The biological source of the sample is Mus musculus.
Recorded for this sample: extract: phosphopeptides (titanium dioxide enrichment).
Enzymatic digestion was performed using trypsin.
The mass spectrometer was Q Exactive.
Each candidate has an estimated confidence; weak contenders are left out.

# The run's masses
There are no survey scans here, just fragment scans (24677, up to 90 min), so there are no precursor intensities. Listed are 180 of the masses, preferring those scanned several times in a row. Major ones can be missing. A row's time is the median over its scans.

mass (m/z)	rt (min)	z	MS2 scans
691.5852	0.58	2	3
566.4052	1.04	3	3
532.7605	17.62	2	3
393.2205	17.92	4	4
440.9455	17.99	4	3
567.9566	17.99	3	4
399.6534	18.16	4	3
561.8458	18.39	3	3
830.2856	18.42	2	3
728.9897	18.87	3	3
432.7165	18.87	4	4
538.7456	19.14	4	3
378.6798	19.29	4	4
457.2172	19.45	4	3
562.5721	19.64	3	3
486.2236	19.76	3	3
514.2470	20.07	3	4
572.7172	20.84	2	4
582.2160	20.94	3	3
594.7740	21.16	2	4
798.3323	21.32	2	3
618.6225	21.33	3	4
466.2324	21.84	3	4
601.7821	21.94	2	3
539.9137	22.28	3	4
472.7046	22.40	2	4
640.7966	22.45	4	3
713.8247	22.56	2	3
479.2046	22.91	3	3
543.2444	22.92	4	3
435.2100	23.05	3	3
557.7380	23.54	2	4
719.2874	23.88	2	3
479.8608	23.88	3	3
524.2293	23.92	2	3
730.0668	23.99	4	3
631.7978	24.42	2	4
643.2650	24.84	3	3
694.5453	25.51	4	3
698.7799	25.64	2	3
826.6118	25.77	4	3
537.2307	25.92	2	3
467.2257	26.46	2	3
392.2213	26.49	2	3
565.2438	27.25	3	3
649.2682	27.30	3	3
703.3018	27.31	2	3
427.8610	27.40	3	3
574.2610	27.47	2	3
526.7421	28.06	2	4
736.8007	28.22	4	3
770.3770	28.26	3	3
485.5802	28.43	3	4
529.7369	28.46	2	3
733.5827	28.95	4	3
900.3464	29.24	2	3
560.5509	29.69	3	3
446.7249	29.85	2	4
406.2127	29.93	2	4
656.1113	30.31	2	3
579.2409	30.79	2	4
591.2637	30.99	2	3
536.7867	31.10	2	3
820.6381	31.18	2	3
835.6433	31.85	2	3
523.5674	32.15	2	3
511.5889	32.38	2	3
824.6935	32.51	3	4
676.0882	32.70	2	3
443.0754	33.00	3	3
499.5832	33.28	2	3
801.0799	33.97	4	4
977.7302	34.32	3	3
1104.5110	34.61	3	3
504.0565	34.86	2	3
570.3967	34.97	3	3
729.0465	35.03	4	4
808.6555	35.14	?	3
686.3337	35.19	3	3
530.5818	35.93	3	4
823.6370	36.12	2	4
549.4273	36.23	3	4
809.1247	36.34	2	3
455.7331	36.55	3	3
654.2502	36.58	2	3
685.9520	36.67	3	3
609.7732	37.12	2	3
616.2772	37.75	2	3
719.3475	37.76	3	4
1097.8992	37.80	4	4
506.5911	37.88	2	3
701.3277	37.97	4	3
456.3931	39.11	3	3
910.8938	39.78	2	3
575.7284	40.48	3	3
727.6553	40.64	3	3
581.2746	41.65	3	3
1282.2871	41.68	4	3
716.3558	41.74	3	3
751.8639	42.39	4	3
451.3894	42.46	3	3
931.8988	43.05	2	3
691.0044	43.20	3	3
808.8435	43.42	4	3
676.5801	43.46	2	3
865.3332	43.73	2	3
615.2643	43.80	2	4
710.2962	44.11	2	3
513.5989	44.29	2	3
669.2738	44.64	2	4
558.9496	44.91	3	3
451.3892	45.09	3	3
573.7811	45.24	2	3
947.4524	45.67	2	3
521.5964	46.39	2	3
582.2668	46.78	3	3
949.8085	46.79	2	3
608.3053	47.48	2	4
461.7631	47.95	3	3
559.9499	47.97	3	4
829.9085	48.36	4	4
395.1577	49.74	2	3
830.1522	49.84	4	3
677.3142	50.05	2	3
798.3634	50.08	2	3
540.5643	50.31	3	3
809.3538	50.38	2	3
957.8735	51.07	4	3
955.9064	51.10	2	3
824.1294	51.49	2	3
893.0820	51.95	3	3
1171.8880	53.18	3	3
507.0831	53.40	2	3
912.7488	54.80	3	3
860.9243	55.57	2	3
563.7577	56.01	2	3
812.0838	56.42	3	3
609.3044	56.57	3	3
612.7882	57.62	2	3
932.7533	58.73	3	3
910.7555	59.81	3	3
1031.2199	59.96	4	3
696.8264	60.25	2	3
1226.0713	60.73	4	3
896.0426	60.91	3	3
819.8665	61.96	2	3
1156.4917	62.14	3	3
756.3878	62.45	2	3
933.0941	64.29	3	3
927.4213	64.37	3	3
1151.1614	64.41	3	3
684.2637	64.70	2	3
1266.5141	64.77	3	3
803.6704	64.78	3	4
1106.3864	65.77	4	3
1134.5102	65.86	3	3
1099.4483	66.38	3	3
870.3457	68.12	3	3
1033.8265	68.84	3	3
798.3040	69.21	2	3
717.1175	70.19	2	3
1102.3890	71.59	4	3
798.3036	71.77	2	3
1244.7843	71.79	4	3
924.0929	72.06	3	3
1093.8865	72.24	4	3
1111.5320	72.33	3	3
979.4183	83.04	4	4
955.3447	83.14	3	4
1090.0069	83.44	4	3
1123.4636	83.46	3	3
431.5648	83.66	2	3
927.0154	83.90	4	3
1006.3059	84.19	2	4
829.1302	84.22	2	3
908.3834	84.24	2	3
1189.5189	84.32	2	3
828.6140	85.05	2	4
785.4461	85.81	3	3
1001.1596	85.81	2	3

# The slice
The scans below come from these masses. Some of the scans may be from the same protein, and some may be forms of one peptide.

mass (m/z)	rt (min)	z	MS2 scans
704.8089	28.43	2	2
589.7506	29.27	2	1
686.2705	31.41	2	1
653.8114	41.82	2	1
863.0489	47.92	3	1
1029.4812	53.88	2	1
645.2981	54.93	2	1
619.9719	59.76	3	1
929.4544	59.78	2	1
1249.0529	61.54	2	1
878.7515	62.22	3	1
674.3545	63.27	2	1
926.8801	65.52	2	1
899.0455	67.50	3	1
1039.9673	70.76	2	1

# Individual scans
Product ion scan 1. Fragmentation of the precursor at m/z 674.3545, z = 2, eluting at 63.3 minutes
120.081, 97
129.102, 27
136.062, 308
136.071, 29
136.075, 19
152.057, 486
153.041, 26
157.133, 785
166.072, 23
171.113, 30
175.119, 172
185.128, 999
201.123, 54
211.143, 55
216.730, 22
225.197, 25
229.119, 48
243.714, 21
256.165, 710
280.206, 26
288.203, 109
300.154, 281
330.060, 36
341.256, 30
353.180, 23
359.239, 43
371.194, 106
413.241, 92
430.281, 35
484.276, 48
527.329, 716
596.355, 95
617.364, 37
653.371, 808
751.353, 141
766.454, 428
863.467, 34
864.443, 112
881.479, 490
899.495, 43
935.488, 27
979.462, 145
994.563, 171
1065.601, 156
Likeliest peptide: ALALDLGS[Phospho]PAALR
Posterior probability: 99%
Other contenders: n/a
Labelled peaks: 157.133 -> a2, 171.113 -> internal-LG, 175.119 -> y1, 185.128 -> b2, 201.123 -> internal-LD-CO, 229.119 -> internal-LD, 256.165 -> b3, 288.203 -> y2, 300.154 -> internal-ALD, 359.239 -> y3, 413.241 -> internal-LALD, 430.281 -> y4, 484.276 -> b5, 527.329 -> y5, 596.355 -> y6-H3PO4, 653.371 -> y7-H3PO4, 751.353 -> y7, 766.454 -> y8-H3PO4, 881.479 -> y9-H3PO4, 979.462 -> y9, 994.563 -> y10-H3PO4, 1065.601 -> y11-H3PO4

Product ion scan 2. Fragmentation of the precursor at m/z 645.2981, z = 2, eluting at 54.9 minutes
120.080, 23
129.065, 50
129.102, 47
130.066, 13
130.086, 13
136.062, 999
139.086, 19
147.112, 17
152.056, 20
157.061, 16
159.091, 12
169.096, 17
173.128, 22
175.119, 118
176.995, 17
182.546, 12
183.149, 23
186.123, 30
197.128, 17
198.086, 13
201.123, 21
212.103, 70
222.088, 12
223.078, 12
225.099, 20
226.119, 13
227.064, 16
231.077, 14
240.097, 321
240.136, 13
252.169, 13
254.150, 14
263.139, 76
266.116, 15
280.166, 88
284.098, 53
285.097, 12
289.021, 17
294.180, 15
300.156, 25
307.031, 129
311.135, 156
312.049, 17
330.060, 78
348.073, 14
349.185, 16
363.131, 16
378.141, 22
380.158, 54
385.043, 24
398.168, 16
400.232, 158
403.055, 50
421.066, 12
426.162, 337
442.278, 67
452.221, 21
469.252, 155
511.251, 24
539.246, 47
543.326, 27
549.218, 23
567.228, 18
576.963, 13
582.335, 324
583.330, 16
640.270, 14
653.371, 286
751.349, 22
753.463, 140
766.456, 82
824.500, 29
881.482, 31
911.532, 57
Likeliest peptide: [Gln->pyro-Glu]-QQADLALS[Phospho]PQR
Posterior probability: 99%
Other contenders: n/a
Labelled peaks: 175.119 -> y1, 212.103 -> a2, 222.088 -> b2-H2O, 226.119 -> internal-PQ, 240.097 -> b2, 300.156 -> internal-ADL, 311.135 -> b3, 378.141 -> internal-LS[Phospho]P, 398.168 -> a4, 400.232 -> y3, 426.162 -> b4, 469.252 -> y4-H3PO4, 511.251 -> a5, 539.246 -> b5, 549.218 -> y4-H2O, 567.228 -> y4, 582.335 -> y5-H3PO4, 653.371 -> y6-H3PO4, 751.349 -> y6, 766.456 -> y7-H3PO4, 881.482 -> y8-H3PO4

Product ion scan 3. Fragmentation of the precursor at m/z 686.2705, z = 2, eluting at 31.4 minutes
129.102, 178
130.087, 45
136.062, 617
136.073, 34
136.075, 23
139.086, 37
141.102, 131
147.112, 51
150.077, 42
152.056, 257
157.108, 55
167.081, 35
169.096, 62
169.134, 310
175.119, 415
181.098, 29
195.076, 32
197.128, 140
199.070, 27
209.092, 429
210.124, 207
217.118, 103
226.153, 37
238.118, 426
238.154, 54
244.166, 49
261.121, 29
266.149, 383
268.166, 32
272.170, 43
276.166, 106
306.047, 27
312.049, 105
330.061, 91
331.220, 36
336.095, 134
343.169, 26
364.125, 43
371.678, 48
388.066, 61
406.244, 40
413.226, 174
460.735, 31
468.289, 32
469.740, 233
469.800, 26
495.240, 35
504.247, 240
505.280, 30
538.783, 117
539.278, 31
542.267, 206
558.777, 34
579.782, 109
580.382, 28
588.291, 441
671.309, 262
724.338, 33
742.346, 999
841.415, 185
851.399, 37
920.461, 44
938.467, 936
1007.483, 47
Likeliest peptide: S[Phospho]VS[Phospho]PVAEEHTR
Posterior probability: 99%
Other contenders: n/a
Labelled peaks: 157.108 -> y1-H2O, 169.096 -> b2-H3PO4, 169.134 -> internal-PV-CO, 175.119 -> y1, 197.128 -> internal-PV, 268.166 -> internal-PVA, 276.166 -> y2, 336.095 -> b3-H3PO4, 364.125 -> internal-VS[Phospho]P, 371.678 -> y6++, 413.226 -> y3, 460.735 -> y8-H2O++, 469.740 -> y8++, 504.247 -> y9-H3PO4++, 542.267 -> y4, 671.309 -> y5, 724.338 -> y6-H2O, 742.346 -> y6, 841.415 -> y7, 920.461 -> y8-H2O, 938.467 -> y8, 1007.483 -> y9-H3PO4

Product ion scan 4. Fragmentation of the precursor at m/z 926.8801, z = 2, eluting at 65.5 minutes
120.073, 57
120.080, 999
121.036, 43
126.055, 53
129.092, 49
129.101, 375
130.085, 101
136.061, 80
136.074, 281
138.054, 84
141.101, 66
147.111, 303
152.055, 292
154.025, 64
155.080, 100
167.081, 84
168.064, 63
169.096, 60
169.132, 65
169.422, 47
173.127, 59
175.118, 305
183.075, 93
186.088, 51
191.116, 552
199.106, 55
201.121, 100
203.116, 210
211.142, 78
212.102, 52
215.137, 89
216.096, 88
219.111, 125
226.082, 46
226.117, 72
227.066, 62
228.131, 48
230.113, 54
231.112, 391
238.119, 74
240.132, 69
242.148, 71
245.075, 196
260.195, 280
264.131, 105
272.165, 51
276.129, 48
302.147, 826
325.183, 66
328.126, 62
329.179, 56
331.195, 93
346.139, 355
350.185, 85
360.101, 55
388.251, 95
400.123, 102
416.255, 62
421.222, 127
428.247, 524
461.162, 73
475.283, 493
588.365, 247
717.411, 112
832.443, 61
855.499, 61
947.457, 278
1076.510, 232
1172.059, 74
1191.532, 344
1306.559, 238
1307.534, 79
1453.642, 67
Likeliest peptide: AFT[Phospho]FDDEDDELSQLK
Posterior probability: 99%
Other contenders: n/a
Labelled peaks: 120.080 -> immonium F, 129.101 -> y1-H2O, 130.085 -> y1-NH3, 147.111 -> y1, 173.127 -> internal-LS-CO, 191.116 -> a2, 201.121 -> internal-LS, 216.096 -> internal-SQ, 219.111 -> b2, 227.066 -> internal-DE-H2O, 242.148 -> internal-QL, 245.075 -> internal-DE, 260.195 -> y2, 302.147 -> b3-H3PO4, 329.179 -> internal-LSQ, 360.101 -> internal-DDE, 388.251 -> y3, 400.123 -> b3, 475.283 -> y4, 588.365 -> y5, 717.411 -> y6, 832.443 -> y7, 947.457 -> y8, 1076.510 -> y9, 1191.532 -> y10, 1306.559 -> y11, 1453.642 -> y12

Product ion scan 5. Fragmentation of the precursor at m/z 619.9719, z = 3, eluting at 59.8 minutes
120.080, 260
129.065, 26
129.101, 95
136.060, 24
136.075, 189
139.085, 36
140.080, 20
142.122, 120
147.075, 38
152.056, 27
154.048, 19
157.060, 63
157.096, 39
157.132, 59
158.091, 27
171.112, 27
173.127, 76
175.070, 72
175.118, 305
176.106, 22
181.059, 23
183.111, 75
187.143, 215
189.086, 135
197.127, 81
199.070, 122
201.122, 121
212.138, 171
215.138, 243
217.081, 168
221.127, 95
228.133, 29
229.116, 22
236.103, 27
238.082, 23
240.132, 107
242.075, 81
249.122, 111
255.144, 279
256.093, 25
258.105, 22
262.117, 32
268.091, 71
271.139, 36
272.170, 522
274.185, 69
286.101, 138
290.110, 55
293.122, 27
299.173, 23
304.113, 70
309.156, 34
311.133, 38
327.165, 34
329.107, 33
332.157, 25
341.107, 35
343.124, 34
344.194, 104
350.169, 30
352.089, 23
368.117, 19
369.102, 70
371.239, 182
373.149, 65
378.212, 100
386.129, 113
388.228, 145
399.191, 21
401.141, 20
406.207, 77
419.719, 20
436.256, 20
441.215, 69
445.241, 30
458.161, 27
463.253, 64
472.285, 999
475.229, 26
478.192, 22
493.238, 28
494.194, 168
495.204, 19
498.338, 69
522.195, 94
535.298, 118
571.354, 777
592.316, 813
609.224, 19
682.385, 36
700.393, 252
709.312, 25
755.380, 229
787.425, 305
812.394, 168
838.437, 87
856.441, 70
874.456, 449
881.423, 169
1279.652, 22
Likeliest peptide: ITFTPS[Phospho]SGISSEVTVPR
Posterior probability: 50%
Other contenders: ITFTPSS[Phospho]GISSEVTVPR 45%
Labelled peaks for the first candidate: 120.080 -> immonium F, 147.075 -> internal-SS-CO, 157.060 -> internal-SS-H2O, 158.091 -> y1-NH3, 171.112 -> internal-GI, 173.127 -> internal-IS-CO, 175.070 -> internal-SS, 175.118 -> y1, 183.111 -> internal-IS-H2O, 187.143 -> a2, 189.086 -> internal-SE-CO, 197.127 -> b2-H2O, 199.070 -> internal-SE-H2O, 201.122 -> internal-IS, 215.138 -> b2, 217.081 -> internal-SE, 221.127 -> internal-TF-CO, 228.133 -> y4-NH3++, 229.116 -> internal-EV, 249.122 -> internal-TF, 255.144 -> y2-NH3, 272.170 -> y2, 286.101 -> internal-SSE-H2O, 304.113 -> internal-SSE, 332.157 -> internal-TFT-H2O, 344.194 -> b3-H2O, 350.169 -> internal-TFT, 352.089 -> internal-PS[Phospho]S, 371.239 -> y3, 445.241 -> b4-H2O, 463.253 -> b4, 472.285 -> y4, 522.195 -> internal-PS[Phospho]SGI, 571.354 -> y5, 609.224 -> internal-PS[Phospho]SGIS, 682.385 -> y6-H2O, 700.393 -> y6, 787.425 -> y7, 856.441 -> y8-H2O, 874.456 -> y8

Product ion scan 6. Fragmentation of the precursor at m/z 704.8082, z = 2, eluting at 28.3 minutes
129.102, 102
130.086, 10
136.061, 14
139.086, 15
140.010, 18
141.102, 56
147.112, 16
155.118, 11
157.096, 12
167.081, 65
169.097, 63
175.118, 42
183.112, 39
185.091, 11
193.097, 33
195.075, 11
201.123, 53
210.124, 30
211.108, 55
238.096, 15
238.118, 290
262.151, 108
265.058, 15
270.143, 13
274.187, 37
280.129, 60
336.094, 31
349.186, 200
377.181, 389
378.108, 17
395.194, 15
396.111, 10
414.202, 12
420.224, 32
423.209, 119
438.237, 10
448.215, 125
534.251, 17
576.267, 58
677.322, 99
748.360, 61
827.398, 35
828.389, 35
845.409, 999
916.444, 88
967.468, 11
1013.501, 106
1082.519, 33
Likeliest peptide: EVS[Phospho]PAPATQGESR
Posterior probability: 99%
Other contenders: n/a
Labelled peaks: 141.102 -> internal-PA-CO, 169.097 -> internal-PA, 175.118 -> y1, 201.123 -> a2, 211.108 -> b2-H2O, 262.151 -> y2, 265.058 -> internal-S[Phospho]P, 270.143 -> internal-PAT, 336.094 -> internal-S[Phospho]PA, 378.108 -> b3-H2O, 395.194 -> b4-H3PO4, 396.111 -> b3, 414.202 -> y8-H2O++, 423.209 -> y8++, 438.237 -> internal-PAPAT, 448.215 -> y4, 576.267 -> y5, 677.322 -> y6, 748.360 -> y7, 827.398 -> y8-H2O, 828.389 -> y8-NH3, 845.409 -> y8, 916.444 -> y9, 1013.501 -> y10, 1082.519 -> y11-H3PO4

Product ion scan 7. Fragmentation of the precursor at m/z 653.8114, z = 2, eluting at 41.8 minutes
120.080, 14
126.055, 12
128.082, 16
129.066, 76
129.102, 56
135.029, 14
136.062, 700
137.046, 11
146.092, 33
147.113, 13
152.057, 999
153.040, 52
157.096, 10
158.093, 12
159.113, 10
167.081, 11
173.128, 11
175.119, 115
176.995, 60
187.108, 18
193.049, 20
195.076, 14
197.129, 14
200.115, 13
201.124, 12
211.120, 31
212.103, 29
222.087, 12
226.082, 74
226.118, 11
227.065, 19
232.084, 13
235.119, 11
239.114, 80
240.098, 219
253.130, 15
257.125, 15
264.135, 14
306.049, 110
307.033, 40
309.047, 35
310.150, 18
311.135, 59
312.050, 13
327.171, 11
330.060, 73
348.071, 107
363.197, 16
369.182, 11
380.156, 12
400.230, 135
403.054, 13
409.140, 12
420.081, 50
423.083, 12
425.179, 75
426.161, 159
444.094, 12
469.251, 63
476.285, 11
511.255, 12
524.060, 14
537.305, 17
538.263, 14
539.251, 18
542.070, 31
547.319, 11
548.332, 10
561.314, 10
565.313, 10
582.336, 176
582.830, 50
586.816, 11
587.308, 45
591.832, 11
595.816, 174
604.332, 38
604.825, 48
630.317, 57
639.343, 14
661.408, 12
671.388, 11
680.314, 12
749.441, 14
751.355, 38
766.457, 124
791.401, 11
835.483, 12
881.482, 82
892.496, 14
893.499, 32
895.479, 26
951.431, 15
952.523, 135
Compared with scan 2, the neutral mass is about 17.03 Da heavier. Shared peaks include scan 2's y1, y3 and y6. Moved by the same mass: that scan's b2 to 257.125.
Likeliest peptide: QQADLALS[Phospho]PQR
Posterior probability: 99%
Other contenders: n/a
Labelled peaks: 158.093 -> y1-NH3, 175.119 -> y1, 239.114 -> b2-H2O, 240.098 -> b2-NH3, 257.125 -> b2, 310.150 -> b3-H2O, 311.135 -> b3-NH3, 400.230 -> y3, 425.179 -> b4-H2O, 426.161 -> b4-NH3, 469.251 -> y4-H3PO4, 538.263 -> b5-H2O, 539.251 -> b5-NH3, 582.336 -> y5-H3PO4, 604.825 -> p-H3PO4++, 680.314 -> y5, 751.355 -> y6, 766.457 -> y7-H3PO4, 881.482 -> y8-H3PO4, 952.523 -> y9-H3PO4

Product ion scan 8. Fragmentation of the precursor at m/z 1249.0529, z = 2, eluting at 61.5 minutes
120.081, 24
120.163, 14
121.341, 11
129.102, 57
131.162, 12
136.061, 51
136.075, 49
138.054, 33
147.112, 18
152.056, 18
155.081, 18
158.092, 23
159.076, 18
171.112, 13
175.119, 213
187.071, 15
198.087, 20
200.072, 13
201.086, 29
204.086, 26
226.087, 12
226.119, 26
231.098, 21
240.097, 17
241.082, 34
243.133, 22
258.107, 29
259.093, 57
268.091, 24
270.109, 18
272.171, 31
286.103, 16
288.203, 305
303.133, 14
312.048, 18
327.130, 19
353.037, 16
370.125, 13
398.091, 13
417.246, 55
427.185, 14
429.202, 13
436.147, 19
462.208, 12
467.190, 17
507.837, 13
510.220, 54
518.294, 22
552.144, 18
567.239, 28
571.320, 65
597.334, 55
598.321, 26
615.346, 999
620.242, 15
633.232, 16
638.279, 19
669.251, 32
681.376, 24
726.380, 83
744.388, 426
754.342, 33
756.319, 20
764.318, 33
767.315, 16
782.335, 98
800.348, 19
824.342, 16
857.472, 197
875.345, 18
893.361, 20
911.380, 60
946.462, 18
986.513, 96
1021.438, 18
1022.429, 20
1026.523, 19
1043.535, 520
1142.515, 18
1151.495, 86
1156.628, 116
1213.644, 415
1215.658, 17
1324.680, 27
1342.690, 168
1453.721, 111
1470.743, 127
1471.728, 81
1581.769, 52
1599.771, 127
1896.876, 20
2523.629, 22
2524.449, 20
Likeliest peptide: GSAEGTS[Phospho]DLEQEGLGEIEPTEIR
Posterior probability: 65%
Other contenders: GSAEGT[Phospho]SDLEQEGLGEIEPTEIR 20%; GS[Phospho]AEGTSDLEQEGLGEIEPTEIR 10%
Labelled peaks for the first candidate: 158.092 -> y1-NH3, 159.076 -> internal-SA, 171.112 -> internal-GL, 175.119 -> y1, 187.071 -> internal-EG, 198.087 -> b3-H2O, 201.086 -> internal-AE, 231.098 -> internal-TE, 240.097 -> internal-EQ-H2O, 243.133 -> internal-LE, 258.107 -> internal-EQ, 288.203 -> y2, 327.130 -> b4-H2O, 417.246 -> y3, 518.294 -> y4, 597.334 -> y5-H2O, 598.321 -> y5-NH3, 615.346 -> y5, 726.380 -> y6-H2O, 744.388 -> y6, 800.348 -> b9-H3PO4, 857.472 -> y7, 986.513 -> y8, 1043.535 -> y9, 1156.628 -> y10, 1213.644 -> y11, 1324.680 -> y12-H2O, 1342.690 -> y12, 1453.721 -> y13-NH3, 1470.743 -> y13, 1581.769 -> y14-H2O, 1599.771 -> y14

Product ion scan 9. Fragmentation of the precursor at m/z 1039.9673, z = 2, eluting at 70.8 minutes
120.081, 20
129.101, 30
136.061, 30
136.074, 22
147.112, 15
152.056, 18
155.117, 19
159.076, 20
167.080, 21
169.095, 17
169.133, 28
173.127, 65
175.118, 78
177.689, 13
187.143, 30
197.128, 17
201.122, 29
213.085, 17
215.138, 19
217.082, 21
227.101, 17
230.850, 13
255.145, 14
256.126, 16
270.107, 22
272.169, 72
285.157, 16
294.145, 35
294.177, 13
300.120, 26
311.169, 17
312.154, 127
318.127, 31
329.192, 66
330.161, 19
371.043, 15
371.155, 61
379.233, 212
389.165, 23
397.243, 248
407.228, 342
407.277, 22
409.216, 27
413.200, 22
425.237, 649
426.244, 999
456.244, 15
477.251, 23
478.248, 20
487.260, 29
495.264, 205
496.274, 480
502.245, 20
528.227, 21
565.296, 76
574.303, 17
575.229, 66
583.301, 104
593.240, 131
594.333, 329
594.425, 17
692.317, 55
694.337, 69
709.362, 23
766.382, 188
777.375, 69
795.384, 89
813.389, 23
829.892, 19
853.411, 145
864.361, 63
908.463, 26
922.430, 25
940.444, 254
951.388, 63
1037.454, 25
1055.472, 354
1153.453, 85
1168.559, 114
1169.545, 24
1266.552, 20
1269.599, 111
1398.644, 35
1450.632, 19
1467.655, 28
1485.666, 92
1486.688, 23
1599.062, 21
Likeliest peptide: [Gln->pyro-Glu]-QISLASETLDSSGDVS[Phospho]PGPR
Posterior probability: 99%
Other contenders: n/a
Labelled peaks: 159.076 -> internal-AS, 173.127 -> internal-IS-CO, 175.118 -> y1, 187.143 -> internal-TL-CO, 197.128 -> a2, 201.122 -> internal-IS, 215.138 -> internal-TL, 217.082 -> internal-SE, 255.145 -> y2-NH3, 272.169 -> y2, 294.145 -> b3-H2O, 300.120 -> internal-SET-H2O, 312.154 -> b3, 318.127 -> internal-SET, 329.192 -> y3, 389.165 -> internal-ASET, 397.243 -> a4, 407.228 -> b4-H2O, 409.216 -> y4-NH3, 425.237 -> b4, 426.244 -> y4, 495.264 -> y5-H3PO4, 496.274 -> b5, 565.296 -> b6-H2O, 575.229 -> y5-H2O, 583.301 -> b6, 593.240 -> y5, 594.333 -> y6-H3PO4, 692.317 -> y6, 694.337 -> b7-H2O, 709.362 -> y7-H3PO4, 766.382 -> y8-H3PO4, 795.384 -> b8-H2O, 813.389 -> b8, 853.411 -> y9-H3PO4, 864.361 -> y8, 908.463 -> b9-H2O, 940.444 -> y10-H3PO4, 951.388 -> y9, 1055.472 -> y11-H3PO4, 1153.453 -> y11, 1168.559 -> y12-H3PO4, 1269.599 -> y13-H3PO4, 1398.644 -> y14-H3PO4, 1485.666 -> y15-H3PO4, 1486.688 -> b15

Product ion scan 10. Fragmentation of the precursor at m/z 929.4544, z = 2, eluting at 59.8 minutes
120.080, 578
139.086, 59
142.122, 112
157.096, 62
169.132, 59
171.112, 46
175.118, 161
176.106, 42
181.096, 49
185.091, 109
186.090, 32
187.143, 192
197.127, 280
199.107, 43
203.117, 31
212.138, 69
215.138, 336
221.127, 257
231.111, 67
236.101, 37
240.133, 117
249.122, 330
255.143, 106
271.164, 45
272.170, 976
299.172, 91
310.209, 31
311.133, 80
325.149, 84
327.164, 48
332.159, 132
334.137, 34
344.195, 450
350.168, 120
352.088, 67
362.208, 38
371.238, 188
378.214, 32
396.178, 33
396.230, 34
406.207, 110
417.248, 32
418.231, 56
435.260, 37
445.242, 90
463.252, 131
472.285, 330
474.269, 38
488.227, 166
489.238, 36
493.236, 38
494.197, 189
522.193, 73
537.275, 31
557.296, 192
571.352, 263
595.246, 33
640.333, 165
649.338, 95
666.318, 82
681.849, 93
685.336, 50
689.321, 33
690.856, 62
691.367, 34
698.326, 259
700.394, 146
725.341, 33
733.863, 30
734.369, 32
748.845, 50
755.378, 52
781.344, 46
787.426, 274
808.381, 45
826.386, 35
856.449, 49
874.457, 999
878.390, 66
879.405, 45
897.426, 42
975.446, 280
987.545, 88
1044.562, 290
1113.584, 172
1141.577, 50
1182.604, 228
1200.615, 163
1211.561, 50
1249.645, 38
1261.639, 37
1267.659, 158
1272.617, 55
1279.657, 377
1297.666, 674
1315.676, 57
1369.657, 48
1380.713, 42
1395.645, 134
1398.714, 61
Likeliest peptide: ITFTPSS[Phospho]GISSEVTVPR
Posterior probability: 99%
Other contenders: n/a
Labelled peaks: 120.080 -> immonium F, 157.096 -> internal-PS-CO, 171.112 -> internal-GI, 175.118 -> y1, 181.096 -> internal-TP-H2O, 185.091 -> internal-PS, 187.143 -> a2, 197.127 -> b2-H2O, 199.107 -> internal-TP, 215.138 -> b2, 221.127 -> internal-TF-CO, 231.111 -> internal-TF-H2O, 249.122 -> internal-TF, 255.143 -> y2-NH3, 272.170 -> y2, 332.159 -> internal-TFT-H2O, 344.195 -> b3-H2O, 350.168 -> internal-TFT, 352.088 -> internal-PSS[Phospho], 362.208 -> b3, 371.238 -> y3, 435.260 -> a4, 445.242 -> b4-H2O, 463.252 -> b4, 472.285 -> y4, 522.193 -> internal-PSS[Phospho]GI, 557.296 -> y11-H3PO4++, 571.352 -> y5, 649.338 -> y13-H3PO4++, 689.321 -> y13-H2O++, 698.326 -> y13++, 700.394 -> y6, 748.845 -> y14++, 787.426 -> y7, 856.449 -> y8-H2O, 874.457 -> y8, 987.545 -> y9, 1044.562 -> y10, 1113.584 -> y11-H3PO4, 1200.615 -> y12-H3PO4, 1211.561 -> y11, 1297.666 -> y13-H3PO4, 1395.645 -> y13, 1398.714 -> y14-H3PO4

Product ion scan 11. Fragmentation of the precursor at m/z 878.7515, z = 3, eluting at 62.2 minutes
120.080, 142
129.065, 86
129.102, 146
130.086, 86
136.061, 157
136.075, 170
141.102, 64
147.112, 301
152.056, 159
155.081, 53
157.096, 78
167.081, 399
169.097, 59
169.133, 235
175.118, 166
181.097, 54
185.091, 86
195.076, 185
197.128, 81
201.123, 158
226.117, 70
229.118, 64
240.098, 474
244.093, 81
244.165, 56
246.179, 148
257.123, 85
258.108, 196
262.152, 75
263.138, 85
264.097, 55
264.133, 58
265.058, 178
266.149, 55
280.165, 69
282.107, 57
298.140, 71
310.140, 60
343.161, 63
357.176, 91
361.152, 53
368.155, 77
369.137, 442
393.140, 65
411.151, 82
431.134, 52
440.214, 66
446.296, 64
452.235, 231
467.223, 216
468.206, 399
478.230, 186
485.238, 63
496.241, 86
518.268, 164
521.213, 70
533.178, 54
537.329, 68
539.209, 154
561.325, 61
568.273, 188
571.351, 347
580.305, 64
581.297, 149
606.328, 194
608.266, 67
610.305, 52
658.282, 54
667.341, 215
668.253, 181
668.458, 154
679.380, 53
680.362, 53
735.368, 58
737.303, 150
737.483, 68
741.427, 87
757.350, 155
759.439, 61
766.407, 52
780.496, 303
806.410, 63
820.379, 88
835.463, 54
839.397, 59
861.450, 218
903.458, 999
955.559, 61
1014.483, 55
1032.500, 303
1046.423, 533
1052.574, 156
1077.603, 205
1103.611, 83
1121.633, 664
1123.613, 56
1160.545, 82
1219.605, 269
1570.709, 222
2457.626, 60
Likeliest peptide: QQEVLVSLPS[Phospho]PSEQEPAEC[Carbamidomethyl]SLVK
Posterior probability: 85%
Other contenders: QQEVLVSLPSPS[Phospho]EQEPAEC[Carbamidomethyl]SLVK 10%; QQEVLVS[Phospho]LPSPSEQEPAEC[Carbamidomethyl]SLVK 5%
Labelled peaks for the first candidate: 129.102 -> y1-H2O, 130.086 -> y1-NH3, 147.112 -> y1, 240.098 -> b2-NH3, 246.179 -> y2, 257.123 -> b2, 298.140 -> internal-EPA, 357.176 -> internal-QEV, 361.152 -> internal-C[Carbamidomethyl]SL, 368.155 -> b3-H2O, 369.137 -> b3-NH3, 446.296 -> y4, 452.235 -> y8++, 467.223 -> b4-H2O, 468.206 -> b4-NH3, 485.238 -> b4, 580.305 -> b5-H2O, 581.297 -> b5-NH3, 606.328 -> y5, 658.282 -> internal-PAEC[Carbamidomethyl]SL, 679.380 -> b6-H2O, 680.362 -> b6-NH3, 735.368 -> y6, 766.407 -> b7-H2O, 806.410 -> y7, 820.379 -> y15-H3PO4++, 903.458 -> y8, 1014.483 -> y9-H2O, 1032.500 -> y9, 1160.545 -> y10

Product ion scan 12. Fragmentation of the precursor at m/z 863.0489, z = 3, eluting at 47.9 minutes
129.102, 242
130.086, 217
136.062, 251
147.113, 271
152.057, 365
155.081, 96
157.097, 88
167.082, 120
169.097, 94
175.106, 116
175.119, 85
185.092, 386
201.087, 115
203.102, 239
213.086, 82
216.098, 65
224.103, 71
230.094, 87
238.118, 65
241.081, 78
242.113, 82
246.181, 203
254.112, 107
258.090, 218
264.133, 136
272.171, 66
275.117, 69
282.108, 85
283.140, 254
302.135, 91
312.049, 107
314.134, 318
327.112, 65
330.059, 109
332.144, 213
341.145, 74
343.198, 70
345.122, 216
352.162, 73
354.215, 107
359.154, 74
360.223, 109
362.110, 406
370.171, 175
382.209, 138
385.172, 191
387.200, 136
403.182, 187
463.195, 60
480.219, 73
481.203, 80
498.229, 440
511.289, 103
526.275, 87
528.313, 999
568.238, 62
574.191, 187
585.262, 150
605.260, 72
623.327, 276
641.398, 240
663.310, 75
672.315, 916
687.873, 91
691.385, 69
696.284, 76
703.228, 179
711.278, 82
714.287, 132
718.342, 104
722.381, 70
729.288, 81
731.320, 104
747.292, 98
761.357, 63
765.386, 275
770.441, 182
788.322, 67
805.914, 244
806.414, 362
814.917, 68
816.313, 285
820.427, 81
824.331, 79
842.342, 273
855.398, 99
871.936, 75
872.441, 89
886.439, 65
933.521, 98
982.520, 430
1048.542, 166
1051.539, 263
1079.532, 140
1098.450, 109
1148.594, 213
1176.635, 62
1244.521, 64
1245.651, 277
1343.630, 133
Likeliest peptide: TTEAPC[Carbamidomethyl]SPGSQQPPS[Phospho]PDELPANVK
Posterior probability: 99%
Other contenders: n/a
Labelled peaks: 129.102 -> y1-H2O, 130.086 -> y1-NH3, 147.113 -> y1, 155.081 -> internal-PG, 169.097 -> internal-AP, 175.106 -> a2, 185.092 -> b2-H2O, 201.087 -> internal-EA, 203.102 -> b2, 213.086 -> internal-PD, 216.098 -> internal-SQ, 224.103 -> internal-SPG-H2O, 230.094 -> internal-PC[Carbamidomethyl]-CO, 242.113 -> internal-SPG, 246.181 -> y2, 258.090 -> internal-PC[Carbamidomethyl], 283.140 -> internal-PAN, 302.135 -> internal-TEA, 314.134 -> b3-H2O, 327.112 -> internal-PC[Carbamidomethyl]S-H2O, 332.144 -> b3, 343.198 -> y3-NH3, 345.122 -> internal-PC[Carbamidomethyl]S, 360.223 -> y3, 362.110 -> internal-PPS[Phospho], 370.171 -> internal-PGSQ, 382.209 -> internal-PANV, 385.172 -> b4-H2O, 403.182 -> b4, 498.229 -> internal-PGSQQ, 511.289 -> y5-NH3, 526.275 -> y10-H3PO4++, 528.313 -> y5, 574.191 -> internal-PPS[Phospho]PD, 623.327 -> y12-H3PO4++, 641.398 -> y6, 663.310 -> y12-H2O++, 672.315 -> y12++, 703.228 -> internal-PPS[Phospho]PDE, 729.288 -> b7-H2O, 747.292 -> b7, 770.441 -> y7, 871.936 -> y17-H3PO4++, 872.441 -> y17-H3PO4++ iso1, 982.520 -> y9, 1051.539 -> y10-H3PO4, 1098.450 -> b11-H2O, 1148.594 -> y11-H3PO4, 1244.521 -> b12, 1245.651 -> y12-H3PO4, 1343.630 -> y12

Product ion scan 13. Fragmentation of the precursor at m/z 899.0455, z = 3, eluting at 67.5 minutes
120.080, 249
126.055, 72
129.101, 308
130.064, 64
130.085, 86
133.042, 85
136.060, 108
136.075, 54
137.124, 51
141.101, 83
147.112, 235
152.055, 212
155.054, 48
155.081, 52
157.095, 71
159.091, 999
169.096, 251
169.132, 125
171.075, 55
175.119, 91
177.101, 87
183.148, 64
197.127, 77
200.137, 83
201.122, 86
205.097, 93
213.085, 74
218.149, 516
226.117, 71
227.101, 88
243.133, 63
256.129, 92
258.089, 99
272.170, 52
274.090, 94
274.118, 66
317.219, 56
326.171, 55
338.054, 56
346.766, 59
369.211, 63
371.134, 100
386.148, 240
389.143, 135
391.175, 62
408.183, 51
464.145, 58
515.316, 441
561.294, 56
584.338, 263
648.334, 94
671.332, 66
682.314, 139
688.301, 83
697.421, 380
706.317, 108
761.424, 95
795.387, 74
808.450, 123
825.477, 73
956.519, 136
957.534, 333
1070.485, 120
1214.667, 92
Likeliest peptide: GFWSDIC[Carbamidomethyl]STDSPC[Carbamidomethyl]QMQLS[Phospho]PTVAK
Posterior probability: 99%
Other contenders: n/a
Labelled peaks: 120.080 -> immonium F, 129.101 -> y1-H2O, 130.085 -> y1-NH3, 133.042 -> immonium C(cam), 147.112 -> y1, 159.091 -> immonium W, 177.101 -> a2, 200.137 -> y2-H2O, 201.122 -> y2-NH3, 205.097 -> b2, 218.149 -> y2, 258.089 -> internal-PC[Carbamidomethyl], 274.118 -> internal-WS, 317.219 -> y3, 369.211 -> internal-PTVA, 371.134 -> internal-WSD-H2O, 386.148 -> internal-PC[Carbamidomethyl]Q, 389.143 -> internal-WSD, 391.175 -> b3, 464.145 -> internal-C[Carbamidomethyl]STD, 515.316 -> y5, 584.338 -> y6-H3PO4, 671.332 -> y12-H3PO4++, 682.314 -> y6, 688.301 -> b6-H2O, 697.421 -> y7-H3PO4, 706.317 -> b6, 795.387 -> y7, 825.477 -> y8-H3PO4, 956.519 -> y9-H3PO4

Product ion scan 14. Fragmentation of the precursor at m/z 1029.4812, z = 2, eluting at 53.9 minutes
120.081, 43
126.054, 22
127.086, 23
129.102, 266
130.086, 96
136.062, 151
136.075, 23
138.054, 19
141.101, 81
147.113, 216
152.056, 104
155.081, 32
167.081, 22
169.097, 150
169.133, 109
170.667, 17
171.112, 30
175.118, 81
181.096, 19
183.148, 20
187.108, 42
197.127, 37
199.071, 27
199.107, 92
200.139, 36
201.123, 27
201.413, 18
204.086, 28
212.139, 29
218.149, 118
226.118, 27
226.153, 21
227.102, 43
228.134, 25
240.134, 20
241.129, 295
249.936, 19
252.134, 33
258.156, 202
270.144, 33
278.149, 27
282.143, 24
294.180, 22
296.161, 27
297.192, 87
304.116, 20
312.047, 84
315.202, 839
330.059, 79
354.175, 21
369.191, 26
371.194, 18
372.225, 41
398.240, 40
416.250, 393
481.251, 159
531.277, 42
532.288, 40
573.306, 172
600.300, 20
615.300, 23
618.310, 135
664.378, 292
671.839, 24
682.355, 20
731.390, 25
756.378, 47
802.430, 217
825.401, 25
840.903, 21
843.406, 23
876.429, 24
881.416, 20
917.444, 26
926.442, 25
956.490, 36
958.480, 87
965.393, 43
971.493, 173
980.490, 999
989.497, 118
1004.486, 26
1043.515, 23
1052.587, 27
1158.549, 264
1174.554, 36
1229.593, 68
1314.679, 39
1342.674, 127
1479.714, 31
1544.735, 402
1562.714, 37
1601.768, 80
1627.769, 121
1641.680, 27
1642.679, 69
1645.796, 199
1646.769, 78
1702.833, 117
Likeliest peptide: TRPGS[Phospho]FQSLSDALSDTPAK
Posterior probability: 50%
Other contenders: TRPGSFQS[Phospho]LSDALSDTPAK 50%
Labelled peaks for the first candidate: 120.081 -> immonium F, 127.086 -> internal-PG-CO, 129.102 -> y1-H2O, 130.086 -> y1-NH3, 141.101 -> internal-PA-CO, 147.113 -> y1, 155.081 -> internal-PG, 169.097 -> internal-PA, 171.112 -> internal-TP-CO, 181.096 -> internal-TP-H2O, 199.107 -> internal-TP, 200.139 -> y2-H2O, 201.123 -> y2-NH3, 218.149 -> y2, 241.129 -> b2-NH3, 252.134 -> internal-TPA-H2O, 258.156 -> b2, 270.144 -> internal-TPA, 297.192 -> y3-H2O, 304.116 -> internal-SDT, 315.202 -> y3, 398.240 -> y4-H2O, 416.250 -> y4, 481.251 -> b5-H3PO4, 531.277 -> y5, 600.300 -> y6-H2O, 615.300 -> b12-H3PO4++, 618.310 -> y6, 671.839 -> b13-H3PO4++, 731.390 -> y7, 756.378 -> b7-H3PO4, 802.430 -> y8, 843.406 -> b8-H3PO4, 956.490 -> b9-H3PO4, 980.490 -> p-H3PO4++, 1004.486 -> y10, 1043.515 -> b10-H3PO4, 1158.549 -> b11-H3PO4, 1229.593 -> b12-H3PO4, 1342.674 -> b13-H3PO4, 1479.714 -> y14, 1544.735 -> b15-H3PO4, 1645.796 -> b16-H3PO4, 1702.833 -> y17-H3PO4

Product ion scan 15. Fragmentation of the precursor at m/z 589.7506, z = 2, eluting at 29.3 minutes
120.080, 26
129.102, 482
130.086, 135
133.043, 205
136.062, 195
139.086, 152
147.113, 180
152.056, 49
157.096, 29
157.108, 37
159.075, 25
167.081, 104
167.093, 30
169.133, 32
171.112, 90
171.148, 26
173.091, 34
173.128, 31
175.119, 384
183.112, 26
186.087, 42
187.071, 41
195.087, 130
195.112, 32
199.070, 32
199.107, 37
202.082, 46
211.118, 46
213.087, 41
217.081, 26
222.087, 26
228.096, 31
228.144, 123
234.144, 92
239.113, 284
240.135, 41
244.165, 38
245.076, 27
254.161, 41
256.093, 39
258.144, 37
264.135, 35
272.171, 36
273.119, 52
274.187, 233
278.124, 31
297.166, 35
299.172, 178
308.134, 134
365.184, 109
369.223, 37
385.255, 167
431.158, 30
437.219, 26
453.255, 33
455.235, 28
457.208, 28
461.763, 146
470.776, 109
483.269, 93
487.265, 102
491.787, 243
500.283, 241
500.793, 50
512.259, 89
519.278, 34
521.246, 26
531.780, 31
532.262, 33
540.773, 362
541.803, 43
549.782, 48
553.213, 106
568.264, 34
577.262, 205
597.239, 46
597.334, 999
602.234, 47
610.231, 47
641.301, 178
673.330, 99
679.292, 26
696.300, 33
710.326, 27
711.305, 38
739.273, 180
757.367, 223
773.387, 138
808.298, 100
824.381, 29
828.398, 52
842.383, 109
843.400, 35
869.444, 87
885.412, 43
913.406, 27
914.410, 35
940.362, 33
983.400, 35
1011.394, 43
Likeliest peptide: THS[Phospho]PVPDMSK
Posterior probability: 90%
Other contenders: n/a
Labelled peaks: 129.102 -> y1-H2O, 130.086 -> y1-NH3, 147.113 -> y1, 211.118 -> a2, 234.144 -> y2, 239.113 -> b2, 308.134 -> b3-H3PO4, 365.184 -> y3, 577.262 -> y5, 602.234 -> b5, 773.387 -> y7

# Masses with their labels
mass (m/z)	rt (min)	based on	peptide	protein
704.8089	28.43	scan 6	EVS[Phospho]PAPATQGESR	Phrf1
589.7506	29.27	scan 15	THS[Phospho]PVPDMSK	Zcchc8
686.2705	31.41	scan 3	S[Phospho]VS[Phospho]PVAEEHTR	Phrf1
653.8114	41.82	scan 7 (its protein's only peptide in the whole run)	QQADLALS[Phospho]PQR	Nav1 (rests on one peptide)
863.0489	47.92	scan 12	TTEAPC[Carbamidomethyl]SPGSQQPPS[Phospho]PDELPANVK	Scrib
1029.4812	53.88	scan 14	TRPGS[Phospho]FQSLSDALSDTPAK (site uncertain)	Vipas39
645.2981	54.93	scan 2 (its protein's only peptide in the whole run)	[Gln->pyro-Glu]-QQADLALS[Phospho]PQR	Nav1 (rests on one peptide)
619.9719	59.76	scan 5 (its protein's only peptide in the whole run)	ITFTPS[Phospho]SGISSEVTVPR (site uncertain)	Tnr (rests on one peptide)
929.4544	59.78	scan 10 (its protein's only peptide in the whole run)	ITFTPSS[Phospho]GISSEVTVPR	Tnr (rests on one peptide)
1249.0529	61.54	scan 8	GSAEGTS[Phospho]DLEQEGLGEIEPTEIR (site uncertain)	Phrf1
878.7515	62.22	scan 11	QQEVLVSLPS[Phospho]PSEQEPAEC[Carbamidomethyl]SLVK (site uncertain)	Arhgef40
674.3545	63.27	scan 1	ALALDLGS[Phospho]PAALR	Arhgef40
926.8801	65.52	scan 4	AFT[Phospho]FDDEDDELSQLK	Vipas39
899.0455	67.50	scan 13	GFWSDIC[Carbamidomethyl]STDSPC[Carbamidomethyl]QMQLS[Phospho]PTVAK	Bach1
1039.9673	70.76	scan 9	[Gln->pyro-Glu]-QISLASETLDSSGDVS[Phospho]PGPR	Arhgef40

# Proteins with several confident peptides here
- Scans 1, 9 and 11: 3 peptides of Rho guanine nucleotide exchange factor 40 (Arhgef40, Q3UPH7). These scans cover residues 406-428, 922-934 and 1457-1476 of its 1517 residues.
- Scans 3, 6 and 8: 3 peptides of PHD and RING finger domain-containing protein 1 (Phrf1, A6H619). These scans cover residues 913-935, 1043-1053 and 1199-1211 of its 1682 residues.
- Scans 4 and 14: 2 peptides of Spermatogenesis-defective protein 39 homolog (Vipas39, Q8BGQ1). These scans cover residues 19-33 and 115-133 of its 491 residues.